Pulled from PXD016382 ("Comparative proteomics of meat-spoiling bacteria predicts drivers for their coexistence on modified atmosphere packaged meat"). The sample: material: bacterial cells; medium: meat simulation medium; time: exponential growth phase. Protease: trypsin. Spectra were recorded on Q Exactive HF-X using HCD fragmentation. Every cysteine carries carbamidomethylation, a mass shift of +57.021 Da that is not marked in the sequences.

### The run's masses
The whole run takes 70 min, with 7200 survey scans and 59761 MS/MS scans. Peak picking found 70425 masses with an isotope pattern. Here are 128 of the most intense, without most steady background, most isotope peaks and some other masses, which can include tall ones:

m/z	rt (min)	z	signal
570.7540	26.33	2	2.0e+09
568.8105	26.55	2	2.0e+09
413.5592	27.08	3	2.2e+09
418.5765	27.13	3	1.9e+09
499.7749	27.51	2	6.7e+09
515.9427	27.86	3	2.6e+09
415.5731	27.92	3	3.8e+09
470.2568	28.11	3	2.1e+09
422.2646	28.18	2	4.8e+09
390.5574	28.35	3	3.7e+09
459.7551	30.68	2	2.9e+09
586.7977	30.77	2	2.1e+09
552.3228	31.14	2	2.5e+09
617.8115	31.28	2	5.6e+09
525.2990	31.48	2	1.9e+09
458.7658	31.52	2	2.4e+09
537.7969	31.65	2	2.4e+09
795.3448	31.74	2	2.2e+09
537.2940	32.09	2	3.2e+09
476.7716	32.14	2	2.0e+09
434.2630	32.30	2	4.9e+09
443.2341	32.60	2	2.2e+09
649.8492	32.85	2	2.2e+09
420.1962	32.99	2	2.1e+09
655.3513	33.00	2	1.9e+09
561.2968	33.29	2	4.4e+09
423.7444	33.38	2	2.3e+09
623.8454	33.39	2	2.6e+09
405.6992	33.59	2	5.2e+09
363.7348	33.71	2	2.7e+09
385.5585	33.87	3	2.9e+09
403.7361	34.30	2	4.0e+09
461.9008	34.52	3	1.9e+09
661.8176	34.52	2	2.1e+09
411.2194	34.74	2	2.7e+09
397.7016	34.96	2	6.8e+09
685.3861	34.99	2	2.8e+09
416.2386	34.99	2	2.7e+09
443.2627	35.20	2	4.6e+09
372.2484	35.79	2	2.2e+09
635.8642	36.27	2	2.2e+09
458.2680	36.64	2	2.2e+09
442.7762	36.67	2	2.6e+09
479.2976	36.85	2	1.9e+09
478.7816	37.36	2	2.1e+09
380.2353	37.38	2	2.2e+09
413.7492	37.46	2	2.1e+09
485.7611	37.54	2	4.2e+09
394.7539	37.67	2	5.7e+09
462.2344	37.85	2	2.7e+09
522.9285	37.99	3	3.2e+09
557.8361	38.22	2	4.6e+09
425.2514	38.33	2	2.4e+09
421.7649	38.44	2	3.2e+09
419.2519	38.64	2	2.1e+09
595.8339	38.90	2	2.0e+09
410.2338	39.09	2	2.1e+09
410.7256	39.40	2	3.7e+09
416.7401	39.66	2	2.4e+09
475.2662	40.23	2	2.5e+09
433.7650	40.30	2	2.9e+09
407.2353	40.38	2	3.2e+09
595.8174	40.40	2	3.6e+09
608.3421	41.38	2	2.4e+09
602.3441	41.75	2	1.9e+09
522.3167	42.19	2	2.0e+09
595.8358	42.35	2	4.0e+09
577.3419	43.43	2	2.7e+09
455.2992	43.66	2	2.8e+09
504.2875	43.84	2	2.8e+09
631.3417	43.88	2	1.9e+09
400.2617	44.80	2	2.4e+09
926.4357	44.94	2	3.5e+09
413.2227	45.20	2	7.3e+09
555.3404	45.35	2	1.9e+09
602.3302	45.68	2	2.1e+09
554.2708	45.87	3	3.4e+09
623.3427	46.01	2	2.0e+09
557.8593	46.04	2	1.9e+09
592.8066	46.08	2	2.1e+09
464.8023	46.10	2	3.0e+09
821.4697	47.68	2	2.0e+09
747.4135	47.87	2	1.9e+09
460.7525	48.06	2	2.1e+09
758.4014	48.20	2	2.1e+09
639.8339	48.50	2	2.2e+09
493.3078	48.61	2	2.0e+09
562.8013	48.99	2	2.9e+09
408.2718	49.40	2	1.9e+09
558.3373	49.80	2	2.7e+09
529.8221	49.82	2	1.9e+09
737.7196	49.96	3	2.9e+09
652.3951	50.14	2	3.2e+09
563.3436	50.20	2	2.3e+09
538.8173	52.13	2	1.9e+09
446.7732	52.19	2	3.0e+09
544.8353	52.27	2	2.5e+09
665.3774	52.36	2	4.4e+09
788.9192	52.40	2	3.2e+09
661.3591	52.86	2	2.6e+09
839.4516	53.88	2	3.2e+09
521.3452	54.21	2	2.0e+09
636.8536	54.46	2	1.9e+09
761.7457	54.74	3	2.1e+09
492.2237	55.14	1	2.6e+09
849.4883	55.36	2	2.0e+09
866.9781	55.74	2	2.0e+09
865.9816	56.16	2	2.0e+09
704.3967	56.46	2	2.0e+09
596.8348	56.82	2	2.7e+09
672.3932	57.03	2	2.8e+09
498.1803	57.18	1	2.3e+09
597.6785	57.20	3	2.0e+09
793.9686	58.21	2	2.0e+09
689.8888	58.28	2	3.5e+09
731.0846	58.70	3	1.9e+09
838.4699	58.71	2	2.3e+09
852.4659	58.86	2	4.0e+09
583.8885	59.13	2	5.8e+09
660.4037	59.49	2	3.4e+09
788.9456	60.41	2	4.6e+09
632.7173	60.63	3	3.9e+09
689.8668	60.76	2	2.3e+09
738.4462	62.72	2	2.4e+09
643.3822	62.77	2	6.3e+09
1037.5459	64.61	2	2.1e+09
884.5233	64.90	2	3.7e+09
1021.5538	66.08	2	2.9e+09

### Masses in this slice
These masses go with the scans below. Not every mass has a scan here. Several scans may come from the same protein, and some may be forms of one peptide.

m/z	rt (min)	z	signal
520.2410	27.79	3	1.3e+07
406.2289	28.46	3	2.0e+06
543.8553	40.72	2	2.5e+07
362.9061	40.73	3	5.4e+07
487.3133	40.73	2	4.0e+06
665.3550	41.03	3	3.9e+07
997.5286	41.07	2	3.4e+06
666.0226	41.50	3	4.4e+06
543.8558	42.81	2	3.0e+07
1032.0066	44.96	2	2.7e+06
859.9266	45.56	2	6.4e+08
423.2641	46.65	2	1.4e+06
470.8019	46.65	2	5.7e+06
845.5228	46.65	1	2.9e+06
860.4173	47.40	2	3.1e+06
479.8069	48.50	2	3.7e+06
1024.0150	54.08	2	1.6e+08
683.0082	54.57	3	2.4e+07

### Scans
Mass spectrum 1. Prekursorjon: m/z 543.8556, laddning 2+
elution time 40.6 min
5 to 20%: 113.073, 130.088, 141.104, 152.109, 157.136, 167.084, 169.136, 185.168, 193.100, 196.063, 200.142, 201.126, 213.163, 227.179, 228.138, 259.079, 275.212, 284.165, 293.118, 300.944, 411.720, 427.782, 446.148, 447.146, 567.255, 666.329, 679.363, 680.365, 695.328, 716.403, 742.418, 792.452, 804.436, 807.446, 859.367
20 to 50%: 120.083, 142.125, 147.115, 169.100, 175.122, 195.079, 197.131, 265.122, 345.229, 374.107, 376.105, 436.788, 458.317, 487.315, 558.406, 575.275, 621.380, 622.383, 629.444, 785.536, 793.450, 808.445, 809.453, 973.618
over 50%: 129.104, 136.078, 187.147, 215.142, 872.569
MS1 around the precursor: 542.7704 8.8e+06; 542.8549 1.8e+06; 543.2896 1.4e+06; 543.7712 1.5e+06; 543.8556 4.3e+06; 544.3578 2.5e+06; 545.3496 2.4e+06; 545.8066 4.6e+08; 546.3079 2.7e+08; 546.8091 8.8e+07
Annotated peaks: {"129.104": "y1-H2O", "130.088": "y1-NH3", "147.115": "y1", "187.147": "a2", "197.131": "b2-H2O", "215.142": "b2", "228.138": "int GVA", "275.212": "y2", "284.165": "b3-H2O", "427.782": "y9-H2O 2+", "436.788": "y9 2+", "487.315": "y10 2+", "558.406": "y5", "629.444": "y6", "785.536": "y8", "872.569": "y9", "973.618": "y10"}
Candidate: LTSGVAGLLKK (confidence 99%)
Another precursor seems to contribute: EM[Oxidation]DAYIGLR (2+), giving y1 175.122, y3 345.229, y4 458.317, y5 621.380, y7 807.446

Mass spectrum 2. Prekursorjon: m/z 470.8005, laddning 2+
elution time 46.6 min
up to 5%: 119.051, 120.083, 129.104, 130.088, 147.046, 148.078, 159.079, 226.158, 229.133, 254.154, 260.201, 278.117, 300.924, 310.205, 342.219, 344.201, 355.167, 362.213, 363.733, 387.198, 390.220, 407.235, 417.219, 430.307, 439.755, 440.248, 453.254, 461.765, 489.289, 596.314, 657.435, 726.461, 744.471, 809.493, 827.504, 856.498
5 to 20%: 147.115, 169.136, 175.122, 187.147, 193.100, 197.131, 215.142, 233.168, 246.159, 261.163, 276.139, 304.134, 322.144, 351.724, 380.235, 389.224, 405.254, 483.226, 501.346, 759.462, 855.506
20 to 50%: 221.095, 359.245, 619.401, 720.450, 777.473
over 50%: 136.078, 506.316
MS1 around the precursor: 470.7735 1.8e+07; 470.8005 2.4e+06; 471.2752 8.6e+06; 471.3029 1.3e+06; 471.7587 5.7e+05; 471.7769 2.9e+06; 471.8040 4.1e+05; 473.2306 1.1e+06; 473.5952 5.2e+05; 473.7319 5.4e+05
Annotated peaks: {"129.104": "y1-H2O", "130.088": "y1-NH3", "147.115": "y1", "187.147": "a2", "197.131": "b2-H2O", "215.142": "b2", "260.201": "y2", "363.733": "y8 2+", "405.254": "y9-H2O 2+", "430.307": "y4", "440.248": "b5", "501.346": "y5", "657.435": "y7", "726.461": "y8", "809.493": "y9-H2O", "827.504": "y9"}
Candidate: LTS[Dehydrated]GVAGLLK (confidence 25%) or LT[Dehydrated]SGVAGLLK (confidence 10%)

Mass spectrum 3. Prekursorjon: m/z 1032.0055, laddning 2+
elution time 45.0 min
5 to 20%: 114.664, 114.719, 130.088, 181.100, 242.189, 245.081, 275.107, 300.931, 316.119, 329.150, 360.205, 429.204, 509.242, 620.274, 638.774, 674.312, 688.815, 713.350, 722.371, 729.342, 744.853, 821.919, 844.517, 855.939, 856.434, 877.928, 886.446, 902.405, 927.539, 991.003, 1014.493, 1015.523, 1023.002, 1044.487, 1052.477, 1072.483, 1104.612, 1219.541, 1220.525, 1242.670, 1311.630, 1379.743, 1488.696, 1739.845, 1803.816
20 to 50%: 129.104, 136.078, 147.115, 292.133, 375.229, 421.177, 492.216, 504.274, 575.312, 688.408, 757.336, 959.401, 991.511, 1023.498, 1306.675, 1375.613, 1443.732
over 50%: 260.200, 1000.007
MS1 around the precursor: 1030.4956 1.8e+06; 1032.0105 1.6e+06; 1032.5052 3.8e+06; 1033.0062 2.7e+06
Annotated peaks: {"129.104": "y1-H2O", "130.088": "y1-NH3", "136.078": "imm Y", "147.115": "y1", "242.189": "y2-H2O", "245.081": "int ED", "260.200": "y2", "275.107": "b2-NH3", "292.133": "b2", "316.119": "int AED", "329.150": "int QEA", "375.229": "y3", "421.177": "b3", "429.204": "int LAED", "492.216": "b4", "504.274": "y4", "575.312": "y5", "620.274": "b5", "638.774": "b11 2+", "722.371": "y13 2+", "729.342": "a6", "744.853": "b13 2+", "757.336": "b6", "821.919": "y15 2+", "877.928": "y16-NH3 2+", "886.446": "y16 2+", "902.405": "b16 2+", "959.401": "b8", "1000.007": "parent-CH4SO 2+", "1023.002": "parent-H2O 2+", "1023.498": "parent-NH3 2+", "1044.487": "a9", "1072.483": "b9", "1104.612": "y10", "1242.670": "y12-CH4SO", "1306.675": "y12", "1375.613": "b12", "1379.743": "y13-CH4SO", "1443.732": "y13", "1488.696": "b13", "1803.816": "b16"}
Candidate: YQEAQHSDIM[Oxidation]GVLAEDIK (confidence 99%)

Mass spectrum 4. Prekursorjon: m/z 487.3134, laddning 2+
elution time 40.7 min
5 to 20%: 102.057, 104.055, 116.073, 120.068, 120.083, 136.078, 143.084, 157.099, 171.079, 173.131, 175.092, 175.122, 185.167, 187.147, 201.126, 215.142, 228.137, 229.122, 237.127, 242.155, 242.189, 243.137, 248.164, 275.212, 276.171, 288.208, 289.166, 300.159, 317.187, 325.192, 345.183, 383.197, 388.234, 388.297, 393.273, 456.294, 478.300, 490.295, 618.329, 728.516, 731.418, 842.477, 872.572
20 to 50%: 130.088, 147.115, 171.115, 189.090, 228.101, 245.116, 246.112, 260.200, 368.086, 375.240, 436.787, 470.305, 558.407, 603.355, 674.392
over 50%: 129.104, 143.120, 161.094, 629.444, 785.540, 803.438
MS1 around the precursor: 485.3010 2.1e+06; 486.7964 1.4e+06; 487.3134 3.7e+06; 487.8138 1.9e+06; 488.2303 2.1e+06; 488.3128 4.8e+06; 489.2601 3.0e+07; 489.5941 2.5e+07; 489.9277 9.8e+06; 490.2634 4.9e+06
Against scan 1, this peptide measures about 113.08 Da lighter. The two peak together, so the shorter may have broken off the longer in the ion source. Recurring here: scan 1's y1, y2, y5, y6, y8, y9 and y9 2+.
Annotated peaks: {"129.104": "y1-H2O", "130.088": "y1-NH3", "147.115": "y1", "161.094": "a2", "171.079": "b2-H2O", "189.090": "b2", "228.101": "b3-H2O", "228.137": "int GVA", "242.155": "int AGL", "246.112": "b3", "275.212": "y2", "317.187": "a4", "345.183": "b4", "388.297": "y3", "393.273": "y8 2+", "436.787": "y9 2+", "558.407": "y5", "629.444": "y6", "728.516": "y7", "785.540": "y8", "872.572": "y9"}
Candidate: TSGVAGLLKK (confidence 99%)

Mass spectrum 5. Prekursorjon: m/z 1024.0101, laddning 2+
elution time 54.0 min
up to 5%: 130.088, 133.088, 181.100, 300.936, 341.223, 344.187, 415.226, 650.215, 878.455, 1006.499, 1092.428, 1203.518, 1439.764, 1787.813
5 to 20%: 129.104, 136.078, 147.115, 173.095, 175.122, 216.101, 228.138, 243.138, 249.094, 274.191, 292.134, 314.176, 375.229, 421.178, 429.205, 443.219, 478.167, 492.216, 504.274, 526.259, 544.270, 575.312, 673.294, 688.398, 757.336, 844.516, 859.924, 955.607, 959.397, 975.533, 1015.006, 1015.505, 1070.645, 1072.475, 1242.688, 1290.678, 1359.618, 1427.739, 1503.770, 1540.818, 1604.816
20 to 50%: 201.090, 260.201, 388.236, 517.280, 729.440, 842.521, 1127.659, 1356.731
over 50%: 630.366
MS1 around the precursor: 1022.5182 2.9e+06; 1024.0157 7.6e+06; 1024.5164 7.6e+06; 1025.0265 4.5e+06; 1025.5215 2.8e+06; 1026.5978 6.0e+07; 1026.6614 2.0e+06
Against scan 3, this peptide measures about 15.99 Da lighter. The peaks in common include scan 3's b6, b8, b9, y1, y2, y3, y4 and y5. Moved by the same mass: scan 3's b12 to 1359.618, b16 to 1787.813, y12 to 1290.678, y13 to 1427.739.
Annotated peaks: {"129.104": "y1-H2O", "130.088": "y1-NH3", "136.078": "imm Y", "147.115": "y1", "260.201": "y2", "292.134": "b2", "341.223": "int GVLA", "375.229": "y3", "421.178": "b3", "429.205": "int LAED", "492.216": "b4", "504.274": "y4", "575.312": "y5", "688.398": "y6", "757.336": "b6", "959.397": "b8", "975.533": "y9", "1015.006": "parent-H2O 2+", "1015.505": "parent-H2O 2+ isotope", "1072.475": "b9", "1203.518": "b10", "1290.678": "y12", "1359.618": "b12", "1427.739": "y13", "1787.813": "b16"}
Candidate: YQEAQHSDIMGVLAEDIK (confidence 99%)
Another precursor seems to contribute: AEIETM[Oxidation]NDGDILVLENVR (2+), giving y1 175.122, b2 201.090, y2 274.191, b3 314.176, y3 388.236, b4 443.219, y4 517.280, b5 544.270, y5 630.366, y6 729.440, y7 842.521, y8 955.607, b10 1092.428, y10 1127.659, y11 1242.688, y12 1356.731, y13 1503.770, y14 1604.816

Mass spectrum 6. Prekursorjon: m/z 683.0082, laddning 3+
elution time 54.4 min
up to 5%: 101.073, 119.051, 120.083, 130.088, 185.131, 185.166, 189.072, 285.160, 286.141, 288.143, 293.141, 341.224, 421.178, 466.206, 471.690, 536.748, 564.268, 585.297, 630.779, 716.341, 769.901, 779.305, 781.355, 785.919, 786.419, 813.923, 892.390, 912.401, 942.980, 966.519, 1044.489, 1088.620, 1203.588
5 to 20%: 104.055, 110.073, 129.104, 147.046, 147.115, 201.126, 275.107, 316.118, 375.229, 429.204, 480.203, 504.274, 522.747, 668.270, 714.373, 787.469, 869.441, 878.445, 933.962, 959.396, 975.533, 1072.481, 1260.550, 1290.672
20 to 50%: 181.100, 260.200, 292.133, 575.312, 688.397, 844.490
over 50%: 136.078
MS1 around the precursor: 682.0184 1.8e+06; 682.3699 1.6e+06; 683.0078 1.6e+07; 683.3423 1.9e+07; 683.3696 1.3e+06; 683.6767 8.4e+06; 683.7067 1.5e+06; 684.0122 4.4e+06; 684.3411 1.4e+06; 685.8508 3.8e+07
Same neutral mass as scan 5, in a different charge state and at about the same time. Recurring here: that scan's y1, y2, y3, y4, y5, y6, y9 and y12.
Annotated peaks: {"101.073": "imm Q", "104.055": "imm M", "110.073": "imm H", "129.104": "y1-H2O", "130.088": "y1-NH3", "136.078": "imm Y", "147.115": "y1", "185.131": "int LA", "189.072": "int MG", "260.200": "y2", "275.107": "b2-NH3", "288.143": "int MGV", "292.133": "b2", "316.118": "int AED", "341.224": "int GVLA", "375.229": "y3", "421.178": "b3", "429.204": "int LAED", "471.690": "b8-NH3 2+", "480.203": "b8 2+", "504.274": "y4", "536.748": "b9 2+", "575.312": "y5", "630.779": "b11 2+", "688.397": "y6", "714.373": "y13 2+", "787.469": "y7", "813.923": "y15 2+", "844.490": "y8", "869.441": "y16-H2O 2+", "878.445": "y16 2+", "933.962": "y17-NH3 2+", "959.396": "b8", "975.533": "y9", "1044.489": "a9", "1072.481": "b9", "1088.620": "y10", "1260.550": "b11", "1290.672": "y12"}
Candidate: YQEAQHSDIMGVLAEDIK (confidence 99%)

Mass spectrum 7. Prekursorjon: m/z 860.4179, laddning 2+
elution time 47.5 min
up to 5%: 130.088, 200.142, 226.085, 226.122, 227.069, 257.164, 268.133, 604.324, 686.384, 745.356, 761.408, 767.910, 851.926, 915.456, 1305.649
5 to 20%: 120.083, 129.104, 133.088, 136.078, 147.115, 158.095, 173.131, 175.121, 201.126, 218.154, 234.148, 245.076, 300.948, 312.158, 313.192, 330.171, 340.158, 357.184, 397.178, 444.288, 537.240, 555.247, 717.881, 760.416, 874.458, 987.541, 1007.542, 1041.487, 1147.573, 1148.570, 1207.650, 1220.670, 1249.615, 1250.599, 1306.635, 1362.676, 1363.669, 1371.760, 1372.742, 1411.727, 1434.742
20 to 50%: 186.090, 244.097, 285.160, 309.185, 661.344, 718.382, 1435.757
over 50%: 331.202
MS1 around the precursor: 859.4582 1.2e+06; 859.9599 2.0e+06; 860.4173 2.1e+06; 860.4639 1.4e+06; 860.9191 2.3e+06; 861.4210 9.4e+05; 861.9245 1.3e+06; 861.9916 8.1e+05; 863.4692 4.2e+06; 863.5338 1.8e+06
Annotated peaks: no assignments
Candidate: not identified

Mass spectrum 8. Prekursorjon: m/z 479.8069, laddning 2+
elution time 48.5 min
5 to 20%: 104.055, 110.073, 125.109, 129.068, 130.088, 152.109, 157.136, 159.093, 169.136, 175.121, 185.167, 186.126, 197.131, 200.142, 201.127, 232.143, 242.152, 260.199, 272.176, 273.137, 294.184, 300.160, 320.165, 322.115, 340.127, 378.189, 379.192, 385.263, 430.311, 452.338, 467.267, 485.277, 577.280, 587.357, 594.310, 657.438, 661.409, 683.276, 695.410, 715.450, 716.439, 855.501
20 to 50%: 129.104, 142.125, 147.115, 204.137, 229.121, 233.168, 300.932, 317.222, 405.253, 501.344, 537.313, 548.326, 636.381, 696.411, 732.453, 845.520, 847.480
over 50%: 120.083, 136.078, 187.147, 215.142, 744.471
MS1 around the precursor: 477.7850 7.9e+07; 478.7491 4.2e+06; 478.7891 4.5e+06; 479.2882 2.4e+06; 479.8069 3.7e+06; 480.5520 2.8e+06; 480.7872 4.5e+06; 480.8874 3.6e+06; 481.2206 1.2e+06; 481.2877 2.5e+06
Against scan 1, the neutral mass is about 128.10 Da lighter. Recurring here: scan 1's b2 and y1. Moved by the same mass: that scan's y5 to 430.311 (y4 here), y6 to 501.344 (y5 here), y8 to 657.438 (y7 here), y9 to 744.471 (y8 here), y10 to 845.520 (y9 here).
Annotated peaks: {"129.104": "y1-H2O", "130.088": "y1-NH3", "147.115": "y1", "187.147": "a2", "197.131": "b2-H2O", "215.142": "b2", "242.152": "int AGL", "260.199": "y2", "430.311": "y4", "501.344": "y5", "657.438": "y7", "744.471": "y8", "845.520": "y9"}
Candidate: LTSGVAGLLK (confidence 99%)

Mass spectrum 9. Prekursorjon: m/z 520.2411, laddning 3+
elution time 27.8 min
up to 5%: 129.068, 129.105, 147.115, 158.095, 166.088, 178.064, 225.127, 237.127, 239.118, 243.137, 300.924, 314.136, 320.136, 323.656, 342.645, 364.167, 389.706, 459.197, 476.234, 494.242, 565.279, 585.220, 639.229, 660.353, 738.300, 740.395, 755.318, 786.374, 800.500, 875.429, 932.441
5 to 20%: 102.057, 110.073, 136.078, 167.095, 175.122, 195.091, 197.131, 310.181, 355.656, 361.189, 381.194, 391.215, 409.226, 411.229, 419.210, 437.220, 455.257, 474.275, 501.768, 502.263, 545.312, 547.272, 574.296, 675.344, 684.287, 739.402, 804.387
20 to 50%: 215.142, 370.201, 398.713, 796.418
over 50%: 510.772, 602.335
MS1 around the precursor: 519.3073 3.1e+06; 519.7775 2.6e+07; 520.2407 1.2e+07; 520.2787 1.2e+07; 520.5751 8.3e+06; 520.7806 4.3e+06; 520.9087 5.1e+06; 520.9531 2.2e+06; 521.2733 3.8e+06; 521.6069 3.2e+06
Annotated peaks: {"102.057": "imm E", "110.073": "imm H", "129.105": "y1-H2O", "136.078": "imm Y", "147.115": "y1", "310.181": "y2", "314.136": "b5 2+", "342.645": "b6 2+", "411.229": "y3", "574.296": "y4", "675.344": "y5", "684.287": "b6", "738.300": "b7-NH3", "755.318": "b7", "786.374": "y6-H2O", "804.387": "y6", "875.429": "y7", "932.441": "y8"}
Candidate: VM[Oxidation]HENGAETYTYK (confidence 99%)
Another precursor seems to contribute: EIGHGALGER (2+), giving y1 175.122, b2 243.137, y3 361.189, b4 437.220, y4 474.275, b5 494.242, y5 545.312, b6 565.279, y6 602.335, y8 796.418

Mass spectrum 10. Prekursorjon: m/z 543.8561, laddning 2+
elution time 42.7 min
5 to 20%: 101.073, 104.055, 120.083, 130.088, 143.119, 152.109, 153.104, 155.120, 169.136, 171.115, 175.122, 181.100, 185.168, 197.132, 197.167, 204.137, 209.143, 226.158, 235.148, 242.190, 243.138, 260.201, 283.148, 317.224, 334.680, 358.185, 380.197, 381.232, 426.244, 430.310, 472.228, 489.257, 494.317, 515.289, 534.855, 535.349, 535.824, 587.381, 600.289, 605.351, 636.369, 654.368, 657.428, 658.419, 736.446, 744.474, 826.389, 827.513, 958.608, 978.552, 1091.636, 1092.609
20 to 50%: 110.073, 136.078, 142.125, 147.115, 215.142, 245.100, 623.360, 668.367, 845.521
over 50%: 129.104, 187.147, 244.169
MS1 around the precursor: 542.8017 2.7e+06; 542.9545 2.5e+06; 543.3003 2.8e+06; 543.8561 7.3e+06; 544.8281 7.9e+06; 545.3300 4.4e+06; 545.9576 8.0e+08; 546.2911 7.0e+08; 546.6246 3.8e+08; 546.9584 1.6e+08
Against scan 8, the neutral mass is about 128.10 Da heavier. Recurring here: scan 8's y1, y2, y4, y8 and y9.
Annotated peaks: {"129.104": "y1-H2O", "130.088": "y1-NH3", "147.115": "y1", "235.148": "b5-H2O 2+", "242.190": "b2", "260.201": "y2", "430.310": "y4", "534.855": "parent-H2O 2+", "744.474": "y8", "827.513": "b9", "845.521": "y9", "958.608": "y10"}
Candidate: KLTSGVAGLLK (confidence 90%)

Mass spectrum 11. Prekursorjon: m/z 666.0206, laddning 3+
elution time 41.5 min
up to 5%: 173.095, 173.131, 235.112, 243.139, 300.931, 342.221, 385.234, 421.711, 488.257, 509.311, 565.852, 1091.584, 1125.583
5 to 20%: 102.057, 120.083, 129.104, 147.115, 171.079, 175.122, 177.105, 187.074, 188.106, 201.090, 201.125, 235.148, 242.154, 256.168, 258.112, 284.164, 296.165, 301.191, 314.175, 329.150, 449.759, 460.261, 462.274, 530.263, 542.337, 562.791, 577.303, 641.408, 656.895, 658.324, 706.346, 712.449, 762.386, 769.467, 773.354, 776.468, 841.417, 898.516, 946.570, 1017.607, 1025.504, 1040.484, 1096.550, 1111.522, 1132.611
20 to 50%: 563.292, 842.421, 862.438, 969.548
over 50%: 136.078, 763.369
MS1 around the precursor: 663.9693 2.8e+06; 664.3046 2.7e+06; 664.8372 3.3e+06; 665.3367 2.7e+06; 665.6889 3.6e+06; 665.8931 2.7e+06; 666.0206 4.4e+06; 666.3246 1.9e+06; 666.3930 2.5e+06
Annotated peaks: {"102.057": "imm E", "136.078": "imm Y", "173.095": "int EA-CO", "173.131": "int VT-CO", "175.122": "y1", "187.074": "int GE", "201.090": "int EA", "201.125": "int VT", "235.112": "int AY", "258.112": "int AGE", "329.150": "int AGEA", "342.221": "b3", "385.234": "b8 2+", "449.759": "b9 2+", "462.274": "y4", "542.337": "b5", "577.303": "y5", "641.408": "b6", "706.346": "y6", "712.449": "b7", "763.369": "y7", "769.467": "b8", "862.438": "y8", "898.516": "b9", "969.548": "b10", "1025.504": "y9", "1096.550": "y10", "1132.611": "b11"}
Candidate: NKVTVVAGEAYVGEDSSIR as its M+2 isotope (confidence 99%)

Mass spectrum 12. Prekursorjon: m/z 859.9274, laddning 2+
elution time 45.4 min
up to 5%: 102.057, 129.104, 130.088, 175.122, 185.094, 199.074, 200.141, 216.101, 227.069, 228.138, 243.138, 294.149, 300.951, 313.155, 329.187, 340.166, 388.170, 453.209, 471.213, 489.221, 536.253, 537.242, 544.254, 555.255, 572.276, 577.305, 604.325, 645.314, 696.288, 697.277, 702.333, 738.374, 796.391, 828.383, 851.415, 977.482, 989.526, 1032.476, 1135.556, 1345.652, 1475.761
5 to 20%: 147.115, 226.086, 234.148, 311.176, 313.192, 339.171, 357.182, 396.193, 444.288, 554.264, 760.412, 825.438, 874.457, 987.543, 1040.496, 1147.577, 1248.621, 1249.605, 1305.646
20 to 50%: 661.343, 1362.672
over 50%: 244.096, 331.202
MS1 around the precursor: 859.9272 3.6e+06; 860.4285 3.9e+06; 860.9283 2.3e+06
Annotated peaks: {"102.057": "a1", "129.104": "y1-H2O", "130.088": "y1-NH3", "147.115": "y1", "185.094": "int PS", "200.141": "int NL-CO", "216.101": "a2", "226.086": "b2-H2O", "227.069": "b2-NH3", "228.138": "int NL", "234.148": "y2", "244.096": "b2", "313.192": "y3-H2O", "329.187": "a3", "331.202": "y3", "339.171": "b3-H2O", "357.182": "b3", "388.170": "int CLN", "396.193": "b4-H2O", "444.288": "y4", "489.221": "int TCLN", "554.264": "b6-H2O", "572.276": "b6", "604.325": "y5", "661.343": "y6", "738.374": "y14 2+", "760.412": "y7", "851.415": "parent-NH3 2+", "874.457": "y8", "987.543": "y9", "1040.496": "b10-H2O", "1147.577": "y10", "1248.621": "y11", "1305.646": "y12", "1345.652": "y13-NH3", "1362.672": "y13", "1475.761": "y14"}
Candidate: ENLGGTCLNVGCIPSK (confidence 99%)

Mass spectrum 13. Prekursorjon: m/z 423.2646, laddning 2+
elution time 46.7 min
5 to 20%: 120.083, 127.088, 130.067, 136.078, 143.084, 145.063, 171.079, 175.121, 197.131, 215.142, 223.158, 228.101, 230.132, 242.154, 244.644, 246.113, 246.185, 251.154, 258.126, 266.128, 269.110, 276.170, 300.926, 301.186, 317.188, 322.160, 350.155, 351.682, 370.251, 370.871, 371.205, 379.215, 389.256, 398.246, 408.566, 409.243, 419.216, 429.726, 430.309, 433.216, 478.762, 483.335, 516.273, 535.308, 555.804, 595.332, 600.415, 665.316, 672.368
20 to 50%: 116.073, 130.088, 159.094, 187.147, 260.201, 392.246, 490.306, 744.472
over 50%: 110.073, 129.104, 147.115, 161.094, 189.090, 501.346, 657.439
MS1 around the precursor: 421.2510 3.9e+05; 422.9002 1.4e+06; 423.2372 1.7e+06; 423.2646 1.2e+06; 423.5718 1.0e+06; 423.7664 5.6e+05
Compared with scan 8, this peptide measures about 113.08 Da lighter. Recurring here: that scan's y1, y2, y4, y5, y7 and y8.
Annotated peaks: {"129.104": "y1-H2O", "130.088": "y1-NH3", "145.063": "int SG", "147.115": "y1", "161.094": "a2", "171.079": "b2-H2O", "189.090": "b2", "228.101": "b3-H2O", "242.154": "int AGL", "246.113": "b3", "260.201": "y2", "430.309": "y4", "501.346": "y5", "600.415": "y6", "657.439": "y7", "744.472": "y8"}
Candidate: TSGVAGLLK (confidence 99%)

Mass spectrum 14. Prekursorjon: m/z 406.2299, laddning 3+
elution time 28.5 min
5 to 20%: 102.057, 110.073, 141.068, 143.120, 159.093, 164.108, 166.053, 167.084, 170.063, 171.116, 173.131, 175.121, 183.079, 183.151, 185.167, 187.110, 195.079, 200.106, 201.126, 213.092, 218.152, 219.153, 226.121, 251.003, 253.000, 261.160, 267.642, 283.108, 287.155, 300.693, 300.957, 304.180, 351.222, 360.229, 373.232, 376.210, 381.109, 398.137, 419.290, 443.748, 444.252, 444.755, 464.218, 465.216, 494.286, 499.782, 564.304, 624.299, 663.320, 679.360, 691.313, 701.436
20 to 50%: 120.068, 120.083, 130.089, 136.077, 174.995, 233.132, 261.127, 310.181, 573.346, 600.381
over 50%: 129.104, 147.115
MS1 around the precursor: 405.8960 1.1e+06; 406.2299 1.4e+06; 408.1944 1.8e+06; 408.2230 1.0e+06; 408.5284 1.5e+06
Annotated peaks: {"102.057": "imm E", "129.104": "y1-H2O", "130.089": "y1-NH3", "147.115": "y1", "159.093": "imm W", "183.079": "b2-NH3", "200.106": "b2", "261.160": "y2", "351.222": "y7 2+", "360.229": "y3", "499.782": "y9-H2O 2+", "564.304": "y10-NH3 2+", "573.346": "y6", "701.436": "y7"}
Candidate: AQEWKGGVVNK as its M+1 isotope (confidence 99%)

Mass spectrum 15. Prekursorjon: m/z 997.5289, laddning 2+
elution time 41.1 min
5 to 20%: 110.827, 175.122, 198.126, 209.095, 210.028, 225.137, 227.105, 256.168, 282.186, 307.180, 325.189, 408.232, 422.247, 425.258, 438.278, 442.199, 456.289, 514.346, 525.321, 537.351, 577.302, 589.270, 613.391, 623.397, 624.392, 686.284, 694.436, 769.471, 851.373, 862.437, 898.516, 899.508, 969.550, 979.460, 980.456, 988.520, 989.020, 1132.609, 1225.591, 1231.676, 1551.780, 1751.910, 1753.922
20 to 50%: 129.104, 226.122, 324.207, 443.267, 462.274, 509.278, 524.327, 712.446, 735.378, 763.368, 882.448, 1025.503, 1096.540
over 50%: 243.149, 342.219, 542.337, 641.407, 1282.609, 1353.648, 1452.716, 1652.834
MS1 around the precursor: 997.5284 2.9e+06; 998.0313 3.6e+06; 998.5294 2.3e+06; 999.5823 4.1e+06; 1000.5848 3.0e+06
Annotated peaks: {"175.122": "y1", "225.137": "b2-H2O", "226.122": "b2-NH3", "243.149": "b2", "324.207": "b3-H2O", "325.189": "b3-NH3", "342.219": "b3", "425.258": "b4-H2O", "443.267": "b4", "462.274": "y4", "524.327": "b5-H2O", "542.337": "b5", "577.302": "y5", "623.397": "b6-H2O", "641.407": "b6", "694.436": "b7-H2O", "712.446": "b7", "763.368": "y7", "769.471": "b8", "862.437": "y8", "898.516": "b9", "969.550": "b10", "988.520": "parent-H2O 2+", "989.020": "parent-NH3 2+", "1025.503": "y9", "1096.540": "y10", "1132.609": "b11", "1225.591": "y11", "1231.676": "b12", "1282.609": "y12", "1353.648": "y13", "1452.716": "y14", "1551.780": "y15", "1652.834": "y16", "1751.910": "y17"}
Candidate: NKVTVVAGEAYVGEDSSIR (confidence 99%)

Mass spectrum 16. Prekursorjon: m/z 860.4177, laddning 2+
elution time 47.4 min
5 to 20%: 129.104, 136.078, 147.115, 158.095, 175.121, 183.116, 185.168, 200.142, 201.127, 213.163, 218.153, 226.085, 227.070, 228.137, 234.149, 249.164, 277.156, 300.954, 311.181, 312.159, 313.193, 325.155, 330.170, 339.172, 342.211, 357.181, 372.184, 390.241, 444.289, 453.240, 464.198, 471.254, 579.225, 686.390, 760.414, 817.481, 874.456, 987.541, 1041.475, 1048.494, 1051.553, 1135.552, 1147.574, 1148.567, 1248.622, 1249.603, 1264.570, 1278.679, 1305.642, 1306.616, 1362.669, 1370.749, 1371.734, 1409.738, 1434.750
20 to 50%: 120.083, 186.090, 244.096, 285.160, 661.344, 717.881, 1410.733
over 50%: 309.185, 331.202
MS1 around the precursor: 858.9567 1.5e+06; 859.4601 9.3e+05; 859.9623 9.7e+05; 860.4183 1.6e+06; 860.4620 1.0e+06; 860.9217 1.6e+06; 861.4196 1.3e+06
Annotated peaks: {"129.104": "y1-H2O", "147.115": "y1", "200.142": "int NL-CO", "226.085": "b2-H2O", "227.070": "b2-NH3", "228.137": "int NL", "234.149": "y2", "244.096": "b2", "285.160": "int NLG", "313.193": "y3-H2O", "331.202": "y3", "339.172": "b3-H2O", "357.181": "b3", "444.289": "y4", "661.344": "y6", "760.414": "y7", "874.456": "y8", "987.541": "y9", "1041.475": "b10-NH3", "1147.574": "y10", "1248.622": "y11", "1305.642": "y12", "1362.669": "y13"}
Candidate: ENLGGTCLNVGCIPSK as its M+1 isotope (confidence 90%)

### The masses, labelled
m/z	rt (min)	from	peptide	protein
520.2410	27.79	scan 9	VM[Oxidation]HENGAETYTYK	lpdA
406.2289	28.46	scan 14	AQEWKGGVVNK as its M+1 isotope	lpdA
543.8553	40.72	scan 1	LTSGVAGLLKK	lpdA
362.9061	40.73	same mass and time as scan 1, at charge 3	LTSGVAGLLKK	lpdA
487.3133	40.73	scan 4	TSGVAGLLKK	lpdA
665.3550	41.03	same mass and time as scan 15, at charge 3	NKVTVVAGEAYVGEDSSIR	lpdA
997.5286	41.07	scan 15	NKVTVVAGEAYVGEDSSIR	lpdA
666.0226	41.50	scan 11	NKVTVVAGEAYVGEDSSIR as its M+2 isotope	lpdA
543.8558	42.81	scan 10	KLTSGVAGLLK	lpdA
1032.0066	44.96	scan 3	YQEAQHSDIM[Oxidation]GVLAEDIK	lpdA
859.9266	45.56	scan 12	ENLGGTCLNVGCIPSK	lpdA
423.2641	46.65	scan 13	TSGVAGLLK	lpdA
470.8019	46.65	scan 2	LTS[Dehydrated]GVAGLLK (only a guess)	lpdA, if the peptide is right
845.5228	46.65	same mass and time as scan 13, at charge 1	TSGVAGLLK	lpdA
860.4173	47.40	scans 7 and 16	ENLGGTCLNVGCIPSK as its M+1 isotope	lpdA
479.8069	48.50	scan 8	LTSGVAGLLK	lpdA
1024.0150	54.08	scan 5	YQEAQHSDIMGVLAEDIK	lpdA
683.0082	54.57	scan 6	YQEAQHSDIMGVLAEDIK	lpdA

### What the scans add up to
- Scans 1, 3, 4, 5, 6, 8, 9, 10, 11, 12, 13, 14, 15 and 16: 10 peptides of Dihydrolipoyl dehydrogenase (lpdA, A0A1D2LH46). These scans cover residues 41-56, 65-82 and 88-141 of its 467 residues. Scan 2 may belong here too.